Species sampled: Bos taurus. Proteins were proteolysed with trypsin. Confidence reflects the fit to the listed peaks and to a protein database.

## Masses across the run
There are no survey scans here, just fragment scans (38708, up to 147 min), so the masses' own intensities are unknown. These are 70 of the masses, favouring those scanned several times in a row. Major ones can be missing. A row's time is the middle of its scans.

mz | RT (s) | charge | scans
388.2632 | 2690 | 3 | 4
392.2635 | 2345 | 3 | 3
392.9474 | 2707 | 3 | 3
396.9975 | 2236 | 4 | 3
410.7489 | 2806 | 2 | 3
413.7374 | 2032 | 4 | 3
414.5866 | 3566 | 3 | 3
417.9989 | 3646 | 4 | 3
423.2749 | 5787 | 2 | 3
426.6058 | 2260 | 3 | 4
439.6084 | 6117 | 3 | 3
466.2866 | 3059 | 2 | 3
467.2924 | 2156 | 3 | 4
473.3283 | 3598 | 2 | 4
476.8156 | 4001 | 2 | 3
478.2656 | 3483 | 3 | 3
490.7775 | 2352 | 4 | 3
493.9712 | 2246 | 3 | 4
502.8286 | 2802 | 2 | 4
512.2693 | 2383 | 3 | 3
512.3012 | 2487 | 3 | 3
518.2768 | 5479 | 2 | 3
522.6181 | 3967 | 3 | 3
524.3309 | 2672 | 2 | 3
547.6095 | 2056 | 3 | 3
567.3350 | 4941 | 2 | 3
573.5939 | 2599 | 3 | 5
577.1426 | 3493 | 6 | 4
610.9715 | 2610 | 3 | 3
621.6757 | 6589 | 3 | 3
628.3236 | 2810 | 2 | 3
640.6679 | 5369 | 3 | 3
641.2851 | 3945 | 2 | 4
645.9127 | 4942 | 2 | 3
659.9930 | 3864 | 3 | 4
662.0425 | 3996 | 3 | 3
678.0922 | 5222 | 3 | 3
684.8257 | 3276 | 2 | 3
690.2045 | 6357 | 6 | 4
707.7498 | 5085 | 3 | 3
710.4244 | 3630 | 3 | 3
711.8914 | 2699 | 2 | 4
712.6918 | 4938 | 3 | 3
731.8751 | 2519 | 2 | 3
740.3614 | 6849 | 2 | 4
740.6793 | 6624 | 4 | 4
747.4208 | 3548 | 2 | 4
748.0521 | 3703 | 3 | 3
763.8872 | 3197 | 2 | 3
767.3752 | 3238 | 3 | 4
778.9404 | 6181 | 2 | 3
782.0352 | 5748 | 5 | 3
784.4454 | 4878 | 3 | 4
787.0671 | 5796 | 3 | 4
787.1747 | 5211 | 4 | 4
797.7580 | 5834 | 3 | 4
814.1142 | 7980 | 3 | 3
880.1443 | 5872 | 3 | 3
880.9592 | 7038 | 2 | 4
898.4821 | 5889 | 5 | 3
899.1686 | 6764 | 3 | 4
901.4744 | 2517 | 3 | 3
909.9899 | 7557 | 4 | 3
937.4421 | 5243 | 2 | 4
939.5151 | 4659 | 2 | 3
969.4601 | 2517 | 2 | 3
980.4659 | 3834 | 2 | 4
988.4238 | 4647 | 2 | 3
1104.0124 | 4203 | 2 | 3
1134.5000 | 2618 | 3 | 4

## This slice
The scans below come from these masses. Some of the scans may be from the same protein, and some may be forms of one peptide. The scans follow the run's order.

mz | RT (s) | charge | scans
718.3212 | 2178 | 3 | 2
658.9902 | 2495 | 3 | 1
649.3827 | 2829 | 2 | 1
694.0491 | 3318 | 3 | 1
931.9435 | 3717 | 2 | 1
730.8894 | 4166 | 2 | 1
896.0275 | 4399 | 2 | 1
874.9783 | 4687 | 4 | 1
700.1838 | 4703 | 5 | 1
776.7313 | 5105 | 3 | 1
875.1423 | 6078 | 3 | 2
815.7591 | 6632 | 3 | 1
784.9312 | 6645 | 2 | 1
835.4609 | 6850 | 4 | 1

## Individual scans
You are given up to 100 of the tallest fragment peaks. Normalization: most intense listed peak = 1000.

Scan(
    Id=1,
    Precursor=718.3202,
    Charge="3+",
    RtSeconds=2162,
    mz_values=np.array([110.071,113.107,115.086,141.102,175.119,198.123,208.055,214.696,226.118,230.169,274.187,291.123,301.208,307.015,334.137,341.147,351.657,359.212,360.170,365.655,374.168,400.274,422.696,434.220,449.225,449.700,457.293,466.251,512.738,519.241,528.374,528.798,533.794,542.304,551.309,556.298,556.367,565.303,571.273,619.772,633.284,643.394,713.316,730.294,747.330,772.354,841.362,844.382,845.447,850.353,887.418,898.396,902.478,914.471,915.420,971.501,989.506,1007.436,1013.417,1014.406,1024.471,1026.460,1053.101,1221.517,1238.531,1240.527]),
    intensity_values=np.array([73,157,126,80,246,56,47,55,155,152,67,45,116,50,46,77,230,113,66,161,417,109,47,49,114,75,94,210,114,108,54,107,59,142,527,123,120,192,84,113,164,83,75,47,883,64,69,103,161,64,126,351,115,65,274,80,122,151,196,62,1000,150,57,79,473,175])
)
Suggested sequence: (tmt)-EC(cam)NNPAPQN(deam)GGASC(cam)PGHR
ID confidence: strong
From: Complement C8 alpha chain (C8A, F1MX87)
Peaks accounted for: imm H (110.071), y(1) (175.119), cleaved tag (230.169), internal PQN(deam) (341.147), b(1) (359.212), y(4)-NH3 (449.225), y(9)++ (449.700), y(4) (466.251), b(2) (519.241), y(12)++ (619.772), b(3) (633.284), y(6) (713.316), b(4)-NH3 (730.294), b(4) (747.330), y(8) (841.362), b(5) (844.382), a(6) (887.418), y(9) (898.396), b(6) (915.420), y(10) (1013.417), y(12)-NH3 (1221.517), y(12) (1238.531)

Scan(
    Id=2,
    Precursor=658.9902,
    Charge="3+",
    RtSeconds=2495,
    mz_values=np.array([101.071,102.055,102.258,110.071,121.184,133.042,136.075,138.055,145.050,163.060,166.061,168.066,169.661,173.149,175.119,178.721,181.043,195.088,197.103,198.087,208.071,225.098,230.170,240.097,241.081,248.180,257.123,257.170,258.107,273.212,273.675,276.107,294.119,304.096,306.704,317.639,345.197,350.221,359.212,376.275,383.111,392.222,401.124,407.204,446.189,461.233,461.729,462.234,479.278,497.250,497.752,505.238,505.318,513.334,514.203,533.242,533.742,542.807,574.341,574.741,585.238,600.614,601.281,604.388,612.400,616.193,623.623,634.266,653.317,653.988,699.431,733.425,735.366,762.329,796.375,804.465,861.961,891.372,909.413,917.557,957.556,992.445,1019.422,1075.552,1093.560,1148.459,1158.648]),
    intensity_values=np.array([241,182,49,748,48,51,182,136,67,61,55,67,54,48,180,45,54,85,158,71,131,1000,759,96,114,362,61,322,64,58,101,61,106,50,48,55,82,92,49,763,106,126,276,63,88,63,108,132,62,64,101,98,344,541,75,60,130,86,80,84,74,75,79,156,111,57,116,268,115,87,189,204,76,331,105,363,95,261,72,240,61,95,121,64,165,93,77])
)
Suggested sequence: (tmt)-DC(cam)EQEQEQSVHK(tmt)
ID confidence: very strong
From: Apolipoprotein F (APOF, A0ABZ3NNH3)
Peaks accounted for: imm Q (101.071), imm E (102.055), imm H (110.071), imm C(cam) (133.042), cleaved tag (230.170), y(2)++ (257.170), y(3)++ (306.704), b(1) (345.197), y(4)++ (350.221), y(1) (376.275), y(2) (513.334), y(7)++ (542.807), y(3) (612.400), b(3) (634.266), parent-NH3+++ (653.317), y(4) (699.431), b(4) (762.329), b(5) (891.372), b(6) (1019.422), b(7) (1148.459)

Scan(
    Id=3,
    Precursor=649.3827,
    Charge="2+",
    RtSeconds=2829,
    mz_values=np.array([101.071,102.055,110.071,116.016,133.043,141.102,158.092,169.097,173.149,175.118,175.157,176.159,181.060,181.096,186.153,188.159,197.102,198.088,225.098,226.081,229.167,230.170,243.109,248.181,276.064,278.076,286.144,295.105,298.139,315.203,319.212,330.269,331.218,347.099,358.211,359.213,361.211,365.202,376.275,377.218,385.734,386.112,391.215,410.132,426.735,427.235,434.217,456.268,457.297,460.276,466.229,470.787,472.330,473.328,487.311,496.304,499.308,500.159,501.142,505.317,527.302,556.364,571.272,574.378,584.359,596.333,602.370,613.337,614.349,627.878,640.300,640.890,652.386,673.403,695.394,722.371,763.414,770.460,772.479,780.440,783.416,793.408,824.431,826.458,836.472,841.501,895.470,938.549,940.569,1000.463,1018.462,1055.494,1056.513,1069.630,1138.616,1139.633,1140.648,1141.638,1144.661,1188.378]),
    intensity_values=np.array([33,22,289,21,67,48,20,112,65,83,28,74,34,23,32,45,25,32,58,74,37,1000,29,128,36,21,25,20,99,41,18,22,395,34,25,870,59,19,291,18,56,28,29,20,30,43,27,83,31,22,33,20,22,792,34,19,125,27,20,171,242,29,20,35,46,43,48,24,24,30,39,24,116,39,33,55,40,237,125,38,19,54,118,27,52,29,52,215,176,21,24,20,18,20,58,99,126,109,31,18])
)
Suggested sequence: (tmt)-EPAPAEPK(tmt) as its M+1 isotope
ID confidence: very strong
From: Proteoglycan 4 (PRG4, G3MYM8)
Peaks accounted for: imm E (102.055), internal PA-CO (141.102), internal PA (169.097), cleaved tag (230.170), internal PAE (298.139), a(1) (331.218), b(1) (359.213), y(1) (376.275), y(5)-NH3++ (377.218), y(5)++ (385.734), b(2) (456.268), internal PAPAE (466.229), y(2) (473.328), a(3) (499.308), b(3) (527.302), y(3)-H2O (584.359), y(3) (602.370), y(4) (673.403), b(5) (695.394), y(5) (770.460), b(6) (824.431), y(6) (841.501), y(7) (938.549)

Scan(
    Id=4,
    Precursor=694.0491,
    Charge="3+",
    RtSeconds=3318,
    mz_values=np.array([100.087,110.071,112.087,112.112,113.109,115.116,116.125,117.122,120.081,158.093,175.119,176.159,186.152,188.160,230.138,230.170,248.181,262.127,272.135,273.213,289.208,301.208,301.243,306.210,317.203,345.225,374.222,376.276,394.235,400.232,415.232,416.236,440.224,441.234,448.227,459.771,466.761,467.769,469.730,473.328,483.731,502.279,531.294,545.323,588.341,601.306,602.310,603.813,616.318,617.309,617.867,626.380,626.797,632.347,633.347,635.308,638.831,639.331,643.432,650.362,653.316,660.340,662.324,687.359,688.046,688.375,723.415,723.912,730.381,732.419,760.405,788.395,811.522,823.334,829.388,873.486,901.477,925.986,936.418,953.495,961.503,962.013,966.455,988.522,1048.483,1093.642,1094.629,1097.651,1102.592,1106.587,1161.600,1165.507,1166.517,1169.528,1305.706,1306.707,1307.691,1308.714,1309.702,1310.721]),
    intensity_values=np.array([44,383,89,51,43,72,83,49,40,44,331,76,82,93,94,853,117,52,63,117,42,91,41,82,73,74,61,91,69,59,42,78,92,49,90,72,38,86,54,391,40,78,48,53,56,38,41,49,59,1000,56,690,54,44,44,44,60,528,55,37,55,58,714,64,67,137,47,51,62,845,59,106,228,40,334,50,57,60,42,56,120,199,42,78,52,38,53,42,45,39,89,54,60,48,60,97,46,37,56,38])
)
Suggested sequence: (tmt)-SGQDPDHFRPAGLPK(tmt)
ID confidence: very strong
From: Serum amyloid A-4 protein (SAA4, Q32L76)
Peaks accounted for: imm H (110.071), imm R-NH3 (112.087), imm F (120.081), cleaved tag (230.170), a(1) (289.208), b(1) (317.203), b(2) (374.222), y(1) (376.276), internal HFR (441.234), y(2) (473.328), b(7)++ (483.731), b(3) (502.279), b(4) (617.309), y(9)-NH3++ (617.867), y(9)++ (626.380), b(9)-NH3++ (626.797), b(9)++ (635.308), y(4) (643.432), internal PDHFR (653.316), parent-H2O+++ (688.046), parent-NH3+++ (688.375), y(11)-H2O++ (723.415), y(11)-NH3++ (723.912), y(11)++ (732.419), y(6) (811.522), b(6) (829.388), b(7) (966.455)

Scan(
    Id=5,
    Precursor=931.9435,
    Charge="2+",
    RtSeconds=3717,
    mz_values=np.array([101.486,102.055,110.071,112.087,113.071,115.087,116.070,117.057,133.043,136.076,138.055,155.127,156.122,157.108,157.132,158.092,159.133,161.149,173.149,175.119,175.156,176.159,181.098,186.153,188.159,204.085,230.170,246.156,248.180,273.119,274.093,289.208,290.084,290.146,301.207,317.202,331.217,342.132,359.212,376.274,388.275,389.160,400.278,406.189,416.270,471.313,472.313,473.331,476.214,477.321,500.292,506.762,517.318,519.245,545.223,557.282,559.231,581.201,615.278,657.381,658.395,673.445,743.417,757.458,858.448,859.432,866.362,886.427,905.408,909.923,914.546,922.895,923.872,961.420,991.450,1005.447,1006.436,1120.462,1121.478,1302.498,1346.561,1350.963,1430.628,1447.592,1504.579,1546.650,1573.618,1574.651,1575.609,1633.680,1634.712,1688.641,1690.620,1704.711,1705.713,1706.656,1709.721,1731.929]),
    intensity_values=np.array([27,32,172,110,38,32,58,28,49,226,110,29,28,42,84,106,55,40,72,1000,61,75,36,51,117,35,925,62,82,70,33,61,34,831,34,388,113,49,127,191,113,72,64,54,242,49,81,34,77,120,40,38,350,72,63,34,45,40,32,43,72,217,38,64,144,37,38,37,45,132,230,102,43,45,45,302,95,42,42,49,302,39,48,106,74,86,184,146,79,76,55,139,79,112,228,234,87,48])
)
Suggested sequence: (tmt)-SVTPEDTATYYC(cam)AR
ID confidence: very strong
From: Ig-like domain-containing protein (LOC104968484, A0A3Q1M458)
Peaks accounted for: imm E (102.055), imm R-NH3 (112.087), imm C(cam) (133.043), imm Y (136.076), y(1)-H2O (157.108), y(1)-NH3 (158.092), y(1) (175.119), cleaved tag (230.170), y(2) (246.156), a(1) (289.208), b(1) (317.202), internal PED (342.132), a(2) (388.275), y(3)-NH3 (389.160), y(3) (406.189), b(2) (416.270), b(3) (517.318), b(5) (743.417), b(6) (858.448), y(8) (1005.447), y(9) (1120.462), y(11) (1346.561), y(12) (1447.592)

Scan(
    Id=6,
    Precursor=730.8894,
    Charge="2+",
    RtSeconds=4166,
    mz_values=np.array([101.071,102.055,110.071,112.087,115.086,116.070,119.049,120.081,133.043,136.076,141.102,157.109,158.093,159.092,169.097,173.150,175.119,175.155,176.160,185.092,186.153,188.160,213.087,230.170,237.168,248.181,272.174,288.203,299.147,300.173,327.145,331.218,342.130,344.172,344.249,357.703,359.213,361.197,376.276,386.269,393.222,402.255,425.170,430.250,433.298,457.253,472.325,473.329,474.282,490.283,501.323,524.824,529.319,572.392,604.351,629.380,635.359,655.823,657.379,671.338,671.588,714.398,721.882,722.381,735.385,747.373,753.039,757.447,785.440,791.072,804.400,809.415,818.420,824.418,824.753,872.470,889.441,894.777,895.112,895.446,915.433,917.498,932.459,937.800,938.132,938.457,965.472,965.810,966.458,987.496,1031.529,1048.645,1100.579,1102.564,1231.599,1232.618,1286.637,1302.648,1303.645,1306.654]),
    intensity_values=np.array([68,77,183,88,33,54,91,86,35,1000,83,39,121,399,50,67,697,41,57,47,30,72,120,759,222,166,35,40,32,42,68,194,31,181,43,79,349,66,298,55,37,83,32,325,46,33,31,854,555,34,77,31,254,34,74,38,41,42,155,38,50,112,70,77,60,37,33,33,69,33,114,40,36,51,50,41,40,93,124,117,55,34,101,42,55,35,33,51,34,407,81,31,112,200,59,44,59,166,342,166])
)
Suggested sequence: (tmt)-EAVQGASDLWR
ID confidence: very strong
From: Serum amyloid A-4 protein (SAA4, Q32L76)
Peaks accounted for: imm Q (101.071), imm E (102.055), imm R-NH3 (112.087), y(1)-H2O (157.109), y(1)-NH3 (158.093), imm W (159.092), y(1) (175.119), cleaved tag (230.170), internal LW-CO (272.174), internal LW (300.173), a(1) (331.218), y(2)-NH3 (344.172), b(1) (359.213), y(2) (361.197), a(2) (402.255), b(2) (430.250), y(3)-NH3 (457.253), y(3) (474.282), a(3) (501.323), b(3) (529.319), a(4) (629.380), b(4) (657.379), b(5) (714.398), parent-H2O++ (721.882), parent-NH3++ (722.381), y(6) (747.373), b(6) (785.440), y(7) (804.400), b(7) (872.470), y(8)-NH3 (915.433), y(8) (932.459), b(8) (987.496), y(9) (1031.529), b(9) (1100.579), y(10) (1102.564)

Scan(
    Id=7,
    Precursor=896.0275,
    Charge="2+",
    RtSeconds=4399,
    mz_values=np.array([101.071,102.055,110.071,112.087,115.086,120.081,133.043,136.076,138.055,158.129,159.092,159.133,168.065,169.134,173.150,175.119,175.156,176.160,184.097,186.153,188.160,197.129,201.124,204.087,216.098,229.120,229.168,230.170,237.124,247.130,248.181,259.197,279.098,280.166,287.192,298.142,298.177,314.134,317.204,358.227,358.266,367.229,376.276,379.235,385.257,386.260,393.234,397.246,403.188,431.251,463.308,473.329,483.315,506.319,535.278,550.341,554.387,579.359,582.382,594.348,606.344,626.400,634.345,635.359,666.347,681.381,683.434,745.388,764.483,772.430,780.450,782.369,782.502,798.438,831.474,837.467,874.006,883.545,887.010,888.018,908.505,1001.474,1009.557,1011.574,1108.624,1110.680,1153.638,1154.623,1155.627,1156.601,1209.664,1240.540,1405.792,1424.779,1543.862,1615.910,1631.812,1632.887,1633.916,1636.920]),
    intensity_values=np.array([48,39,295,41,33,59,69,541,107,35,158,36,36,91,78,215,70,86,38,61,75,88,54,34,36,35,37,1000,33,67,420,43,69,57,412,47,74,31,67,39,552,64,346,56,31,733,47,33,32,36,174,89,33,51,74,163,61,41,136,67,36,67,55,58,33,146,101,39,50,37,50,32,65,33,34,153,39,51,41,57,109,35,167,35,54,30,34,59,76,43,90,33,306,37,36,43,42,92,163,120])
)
Suggested sequence: (tmt)-GVPVTVTAGVSMSK(tmt)
ID confidence: very strong
From: Complement C8 alpha chain (C8A, F1MX87)
Peaks accounted for: cleaved tag (230.170), a(1) (259.197), internal PVT-H2O (280.166), b(1) (287.192), internal PVT (298.177), a(2) (358.266), y(1) (376.276), b(2) (386.260), internal VPVT (397.246), y(2) (463.308), b(3) (483.315), a(4) (554.387), b(4) (582.382), y(3) (594.348), y(4) (681.381), b(5) (683.434), b(6)-H2O (764.483), y(5) (780.450), b(6) (782.502), y(6) (837.467), b(7) (883.545), y(7) (908.505), y(8) (1009.557), y(9) (1108.624), b(10) (1110.680), y(10) (1209.664), y(12) (1405.792)

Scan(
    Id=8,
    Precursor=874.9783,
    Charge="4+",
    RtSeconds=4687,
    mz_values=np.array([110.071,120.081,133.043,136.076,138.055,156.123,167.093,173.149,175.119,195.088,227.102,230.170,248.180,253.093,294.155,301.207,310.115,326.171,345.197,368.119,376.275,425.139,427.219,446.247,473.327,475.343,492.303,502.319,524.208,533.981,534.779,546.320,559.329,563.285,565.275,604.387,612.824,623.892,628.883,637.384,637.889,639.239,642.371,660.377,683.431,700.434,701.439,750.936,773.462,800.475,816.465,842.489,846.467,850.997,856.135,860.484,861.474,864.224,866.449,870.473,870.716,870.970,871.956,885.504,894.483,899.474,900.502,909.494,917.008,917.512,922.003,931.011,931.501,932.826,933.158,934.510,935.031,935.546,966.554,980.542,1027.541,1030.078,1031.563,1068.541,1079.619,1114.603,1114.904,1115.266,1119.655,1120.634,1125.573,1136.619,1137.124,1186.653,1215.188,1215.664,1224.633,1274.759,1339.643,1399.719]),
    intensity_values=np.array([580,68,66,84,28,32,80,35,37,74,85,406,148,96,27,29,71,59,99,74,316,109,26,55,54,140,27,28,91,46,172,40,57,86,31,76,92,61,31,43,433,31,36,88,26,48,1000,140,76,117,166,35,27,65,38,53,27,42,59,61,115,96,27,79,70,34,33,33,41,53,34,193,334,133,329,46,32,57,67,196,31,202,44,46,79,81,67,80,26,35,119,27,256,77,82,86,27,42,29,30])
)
Suggested sequence: (tmt)-DTLTISGK(tmt)PEVTC(cam)VVVDVGHDDPEVK(tmt)
ID confidence: moderate
Peaks accounted for: imm H (110.071), imm C(cam) (133.043), internal GH-CO (167.093), internal GH (195.088), internal PE (227.102), cleaved tag (230.170), internal HD (253.093), internal VGH (294.155), internal GHD (310.115), internal PEV (326.171), b(1) (345.197), internal HDD (368.119), y(1) (376.275), internal GHDD (425.139), internal PEVT (427.219), b(2) (446.247), y(2) (475.343), internal SGK(tmt) (502.319), y(7)++ (534.779), b(3) (559.329), y(8)++ (563.285), y(3) (604.387), y(9)++ (612.824), b(8)-H2O++ (628.883), b(8)++ (637.889), b(4)-H2O (642.371), b(4) (660.377), y(4)-H2O (683.431), y(4) (701.439), b(10)++ (750.936), b(5) (773.462), b(11)++ (800.475), y(5) (816.465), b(6)-H2O (842.489), b(12)++ (850.997), b(20)+++ (856.135), b(6) (860.484), parent-H2O++++ (870.473), parent-NH3++++ (870.716), parent-NH3++++ isotope (870.970), b(21)+++ (894.483), b(7) (917.512), b(13)-H2O++ (922.003), b(13)++ (931.011), y(6) (931.501), b(22)+++ (932.826), b(22)+++ isotope (933.158), b(14)++ (980.542), b(15)++ (1030.078), y(7) (1068.541), b(16)++ (1079.619), y(8) (1125.573), b(17)++ (1137.124), b(18)++ (1186.653), y(9) (1224.633), b(8) (1274.759)

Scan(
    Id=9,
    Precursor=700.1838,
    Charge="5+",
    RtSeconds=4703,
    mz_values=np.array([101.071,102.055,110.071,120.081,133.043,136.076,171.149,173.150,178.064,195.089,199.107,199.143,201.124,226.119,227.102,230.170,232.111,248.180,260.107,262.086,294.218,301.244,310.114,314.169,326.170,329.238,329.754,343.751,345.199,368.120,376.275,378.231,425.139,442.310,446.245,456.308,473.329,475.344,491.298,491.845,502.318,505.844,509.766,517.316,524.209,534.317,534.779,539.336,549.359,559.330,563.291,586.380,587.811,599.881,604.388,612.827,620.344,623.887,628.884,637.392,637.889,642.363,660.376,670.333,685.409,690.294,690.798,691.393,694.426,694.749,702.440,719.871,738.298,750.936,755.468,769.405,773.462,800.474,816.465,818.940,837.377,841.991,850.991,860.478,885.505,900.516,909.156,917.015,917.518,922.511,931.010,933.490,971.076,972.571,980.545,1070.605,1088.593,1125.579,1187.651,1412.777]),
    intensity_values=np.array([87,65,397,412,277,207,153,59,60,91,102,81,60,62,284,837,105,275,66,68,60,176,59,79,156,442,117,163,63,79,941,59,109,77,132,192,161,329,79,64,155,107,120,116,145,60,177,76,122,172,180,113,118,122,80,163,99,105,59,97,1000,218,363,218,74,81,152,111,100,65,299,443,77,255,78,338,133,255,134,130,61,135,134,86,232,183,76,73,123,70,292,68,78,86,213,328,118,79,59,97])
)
Suggested sequence: (tmt)-DTLTISGK(tmt)PEVTC(cam)VVVDVGHDDPEVK(tmt)
ID confidence: moderate
Peaks accounted for: imm E (102.055), imm H (110.071), imm C(cam) (133.043), internal VV-CO (171.149), internal GH (195.089), internal PE-CO (199.107), internal VV (199.143), internal IS (201.124), internal PE (227.102), cleaved tag (230.170), internal C(cam)V-CO (232.111), internal C(cam)V (260.107), internal TC(cam) (262.086), internal GHD (310.114), internal VVD (314.169), internal PEV (326.170), b(1) (345.199), internal HDD (368.120), y(1) (376.275), internal GHDD (425.139), b(2) (446.245), y(2) (475.344), internal SGK(tmt) (502.318), y(7)++ (534.779), b(3) (559.330), y(8)++ (563.291), y(3)-H2O (586.380), y(3) (604.388), y(9)++ (612.827), b(8)-H2O++ (628.884), b(8)++ (637.889), b(4)-H2O (642.363), b(4) (660.376), y(10)++ (670.333), y(11)++ (719.871), b(10)++ (750.936), y(12)++ (769.405), b(5) (773.462), b(11)++ (800.474), y(5) (816.465), y(13)++ (818.940), b(12)-H2O++ (841.991), b(12)++ (850.991), b(7) (917.518), b(13)++ (931.010), b(14)++ (980.545), b(16)-H2O++ (1070.605), y(8) (1125.579)

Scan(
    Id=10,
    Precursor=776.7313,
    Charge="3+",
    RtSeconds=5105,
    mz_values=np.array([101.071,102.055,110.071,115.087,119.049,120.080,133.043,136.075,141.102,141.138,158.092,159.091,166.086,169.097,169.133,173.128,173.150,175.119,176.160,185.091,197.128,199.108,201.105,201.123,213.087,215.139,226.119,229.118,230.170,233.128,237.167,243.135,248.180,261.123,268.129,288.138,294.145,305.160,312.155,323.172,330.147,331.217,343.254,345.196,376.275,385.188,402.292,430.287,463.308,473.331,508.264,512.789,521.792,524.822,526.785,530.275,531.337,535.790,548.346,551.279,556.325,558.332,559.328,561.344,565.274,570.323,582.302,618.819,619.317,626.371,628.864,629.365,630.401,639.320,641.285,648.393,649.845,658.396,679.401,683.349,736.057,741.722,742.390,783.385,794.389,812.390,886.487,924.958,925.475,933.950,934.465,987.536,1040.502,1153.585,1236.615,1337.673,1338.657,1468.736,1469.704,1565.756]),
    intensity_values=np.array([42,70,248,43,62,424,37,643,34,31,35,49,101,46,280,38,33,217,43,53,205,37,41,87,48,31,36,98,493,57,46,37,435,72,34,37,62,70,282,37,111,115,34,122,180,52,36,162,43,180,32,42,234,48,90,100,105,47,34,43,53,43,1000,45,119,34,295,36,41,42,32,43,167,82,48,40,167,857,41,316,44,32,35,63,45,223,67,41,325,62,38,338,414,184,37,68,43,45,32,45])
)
Suggested sequence: not identified

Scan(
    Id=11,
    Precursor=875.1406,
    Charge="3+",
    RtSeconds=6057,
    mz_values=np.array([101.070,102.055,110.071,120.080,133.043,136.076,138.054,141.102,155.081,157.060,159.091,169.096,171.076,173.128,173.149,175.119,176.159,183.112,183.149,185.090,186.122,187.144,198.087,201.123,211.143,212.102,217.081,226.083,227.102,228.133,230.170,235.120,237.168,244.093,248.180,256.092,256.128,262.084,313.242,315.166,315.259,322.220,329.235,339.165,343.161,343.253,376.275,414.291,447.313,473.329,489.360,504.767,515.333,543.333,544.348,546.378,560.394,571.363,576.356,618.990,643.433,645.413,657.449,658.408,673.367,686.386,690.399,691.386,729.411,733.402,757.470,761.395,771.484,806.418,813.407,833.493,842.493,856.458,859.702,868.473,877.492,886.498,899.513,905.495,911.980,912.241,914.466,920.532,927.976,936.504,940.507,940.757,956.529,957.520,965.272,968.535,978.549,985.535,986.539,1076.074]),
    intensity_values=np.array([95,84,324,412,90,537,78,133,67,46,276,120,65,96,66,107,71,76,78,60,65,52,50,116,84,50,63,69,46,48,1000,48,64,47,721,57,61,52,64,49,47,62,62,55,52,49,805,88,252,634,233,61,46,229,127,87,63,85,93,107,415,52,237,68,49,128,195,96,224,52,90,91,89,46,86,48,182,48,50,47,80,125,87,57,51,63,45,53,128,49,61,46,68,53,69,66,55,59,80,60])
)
Suggested sequence: (tmt)-ALEWLGGIC(cam)SGGSTSFNPALK(tmt)
ID confidence: very strong
From: Ig-like domain-containing protein (LOC104968484, A0A3Q1M458)
Peaks accounted for: imm E (102.055), imm F (120.080), imm C(cam) (133.043), imm W (159.091), internal LGG (228.133), cleaved tag (230.170), y(1) (376.275), b(2) (414.291), y(2) (489.360), a(3) (515.333), b(3) (543.333), y(3) (560.394), y(4) (657.449), b(4) (729.411), y(5) (771.484), b(5) (842.493), b(6) (899.513), b(7) (956.529)

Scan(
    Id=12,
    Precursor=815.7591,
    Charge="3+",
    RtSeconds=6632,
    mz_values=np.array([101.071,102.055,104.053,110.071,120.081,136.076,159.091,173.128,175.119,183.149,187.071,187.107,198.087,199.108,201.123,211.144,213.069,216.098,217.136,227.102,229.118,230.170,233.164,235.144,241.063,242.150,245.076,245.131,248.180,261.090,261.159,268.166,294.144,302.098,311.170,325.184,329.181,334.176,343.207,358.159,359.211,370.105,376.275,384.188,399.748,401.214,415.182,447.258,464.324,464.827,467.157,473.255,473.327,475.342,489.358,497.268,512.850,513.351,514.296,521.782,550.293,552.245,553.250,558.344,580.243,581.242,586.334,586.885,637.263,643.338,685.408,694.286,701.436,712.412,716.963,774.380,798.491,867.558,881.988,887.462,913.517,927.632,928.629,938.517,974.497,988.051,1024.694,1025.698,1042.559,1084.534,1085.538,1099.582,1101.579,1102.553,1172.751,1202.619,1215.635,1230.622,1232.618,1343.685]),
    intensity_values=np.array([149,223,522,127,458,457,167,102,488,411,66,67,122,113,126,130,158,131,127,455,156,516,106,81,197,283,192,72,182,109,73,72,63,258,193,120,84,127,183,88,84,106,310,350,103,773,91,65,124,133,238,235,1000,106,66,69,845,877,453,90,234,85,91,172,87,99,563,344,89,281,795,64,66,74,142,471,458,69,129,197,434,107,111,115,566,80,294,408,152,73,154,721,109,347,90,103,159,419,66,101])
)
Suggested sequence: (tmt)-ENIVLDEGMLQSLMELPER
ID confidence: very strong
From: Complement C8 alpha chain (C8A, F1MX87)
Peaks accounted for: imm Q (101.071), imm E (102.055), imm M (104.053), y(1) (175.119), cleaved tag (230.170), internal DEG (302.098), internal LQS-H2O (311.170), internal LQS (329.181), internal LDE (358.159), b(1) (359.211), y(3)-NH3 (384.188), y(3) (401.214), internal LDEG (415.182), b(2) (473.255), y(4)-NH3 (497.268), y(4) (514.296), a(3) (558.344), b(3) (586.334), y(5) (643.338), b(4) (685.408), y(6) (774.380), b(5) (798.491), y(7) (887.462), b(6) (913.517), y(8) (974.497), b(7) (1042.559), y(9)-H2O (1084.534), b(8) (1099.582), y(9) (1102.553), a(9) (1202.619), y(10) (1215.635), b(9) (1230.622)

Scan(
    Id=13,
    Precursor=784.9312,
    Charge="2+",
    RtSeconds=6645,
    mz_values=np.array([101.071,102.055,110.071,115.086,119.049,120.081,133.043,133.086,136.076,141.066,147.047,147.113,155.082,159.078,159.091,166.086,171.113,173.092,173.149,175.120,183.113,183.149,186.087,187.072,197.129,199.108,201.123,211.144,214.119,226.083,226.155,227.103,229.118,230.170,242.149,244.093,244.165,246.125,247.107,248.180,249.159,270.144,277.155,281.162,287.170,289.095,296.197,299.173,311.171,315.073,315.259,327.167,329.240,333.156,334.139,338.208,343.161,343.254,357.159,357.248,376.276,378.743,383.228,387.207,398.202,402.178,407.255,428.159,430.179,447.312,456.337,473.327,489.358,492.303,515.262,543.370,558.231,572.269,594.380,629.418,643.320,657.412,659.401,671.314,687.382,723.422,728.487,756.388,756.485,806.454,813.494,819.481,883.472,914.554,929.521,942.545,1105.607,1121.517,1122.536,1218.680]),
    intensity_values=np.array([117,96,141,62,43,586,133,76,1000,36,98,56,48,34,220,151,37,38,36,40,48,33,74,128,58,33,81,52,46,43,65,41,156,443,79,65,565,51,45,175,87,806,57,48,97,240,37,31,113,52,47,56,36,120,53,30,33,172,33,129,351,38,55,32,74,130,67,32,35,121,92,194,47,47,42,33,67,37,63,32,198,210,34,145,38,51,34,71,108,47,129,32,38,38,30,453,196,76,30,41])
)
Suggested sequence: (tmt)-IISNVGEYLQGF
ID confidence: very strong
From: Serum amyloid A-4 protein (SAA4, Q32L76)
Peaks accounted for: imm Q (101.071), imm E (102.055), imm F (120.081), imm Y (136.076), y(1) (166.086), cleaved tag (230.170), internal LQG (299.173), a(1) (315.259), y(3)-H2O (333.156), y(3)-NH3 (334.139), b(1) (343.254), b(2) (456.337), b(3) (543.370), a(4) (629.418), b(4) (657.412), a(5) (728.487), b(5) (756.485), b(6) (813.494), a(7) (914.554), b(7) (942.545), b(8) (1105.607), b(9) (1218.680)

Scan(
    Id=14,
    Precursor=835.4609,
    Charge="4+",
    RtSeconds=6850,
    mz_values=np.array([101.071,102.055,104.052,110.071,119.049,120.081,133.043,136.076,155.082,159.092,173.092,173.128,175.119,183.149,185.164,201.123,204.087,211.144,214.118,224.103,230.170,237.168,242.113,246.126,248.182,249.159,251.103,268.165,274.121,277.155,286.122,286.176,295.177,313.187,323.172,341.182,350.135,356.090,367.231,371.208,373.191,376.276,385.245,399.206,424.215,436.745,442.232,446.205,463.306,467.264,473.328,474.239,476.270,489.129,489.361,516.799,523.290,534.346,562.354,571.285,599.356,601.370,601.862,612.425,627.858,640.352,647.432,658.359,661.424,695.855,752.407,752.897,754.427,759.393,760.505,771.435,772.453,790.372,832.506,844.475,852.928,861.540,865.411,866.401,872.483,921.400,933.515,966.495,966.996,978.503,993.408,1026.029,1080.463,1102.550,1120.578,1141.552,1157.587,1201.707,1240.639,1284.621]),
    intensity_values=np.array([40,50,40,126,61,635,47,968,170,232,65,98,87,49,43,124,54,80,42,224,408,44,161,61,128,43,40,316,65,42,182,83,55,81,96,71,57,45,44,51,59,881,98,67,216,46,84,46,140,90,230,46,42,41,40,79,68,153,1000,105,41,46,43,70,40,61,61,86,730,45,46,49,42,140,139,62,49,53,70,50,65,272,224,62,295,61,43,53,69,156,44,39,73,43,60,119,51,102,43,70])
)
Suggested sequence: unidentified

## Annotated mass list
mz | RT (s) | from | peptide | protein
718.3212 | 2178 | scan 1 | (tmt)-EC(cam)NNPAPQN(deam)GGASC(cam)PGHR | C8A
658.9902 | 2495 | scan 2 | (tmt)-DC(cam)EQEQEQSVHK(tmt) | APOF
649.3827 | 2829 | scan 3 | (tmt)-EPAPAEPK(tmt) as its M+1 isotope | PRG4
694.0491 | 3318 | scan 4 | (tmt)-SGQDPDHFRPAGLPK(tmt) | SAA4
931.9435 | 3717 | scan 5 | (tmt)-SVTPEDTATYYC(cam)AR | Ig-like domain-containing protein (A0A3Q1M458)
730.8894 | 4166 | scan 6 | (tmt)-EAVQGASDLWR | SAA4
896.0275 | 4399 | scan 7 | (tmt)-GVPVTVTAGVSMSK(tmt) | C8A
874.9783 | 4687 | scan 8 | (tmt)-DTLTISGK(tmt)PEVTC(cam)VVVDVGHDDPEVK(tmt) (uncertain) | -
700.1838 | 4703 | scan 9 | (tmt)-DTLTISGK(tmt)PEVTC(cam)VVVDVGHDDPEVK(tmt) (uncertain) | -
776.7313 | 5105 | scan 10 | not assigned | -
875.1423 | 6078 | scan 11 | (tmt)-ALEWLGGIC(cam)SGGSTSFNPALK(tmt) | Ig-like domain-containing protein (A0A3Q1M458)
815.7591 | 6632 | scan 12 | (tmt)-ENIVLDEGMLQSLMELPER | C8A
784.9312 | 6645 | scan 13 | (tmt)-IISNVGEYLQGF | SAA4
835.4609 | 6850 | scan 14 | not assigned | -

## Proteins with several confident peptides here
- Scans 1, 7 and 12: 3 peptides of Complement C8 alpha chain (C8A, F1MX87). These scans cover residues 261-274, 309-327 and 566-583 of its 589 residues.
- Scans 4, 6 and 13: 3 peptides of Serum amyloid A-4 protein (SAA4, Q32L76). These scans cover residues 27-37, 75-86 and 113-127 of its 129 residues.
- Scans 5 and 11: 2 peptides of Ig-like domain-containing protein (LOC104968484, A0A3Q1M458). These scans cover residues 63-83 and 103-116 of its 135 residues.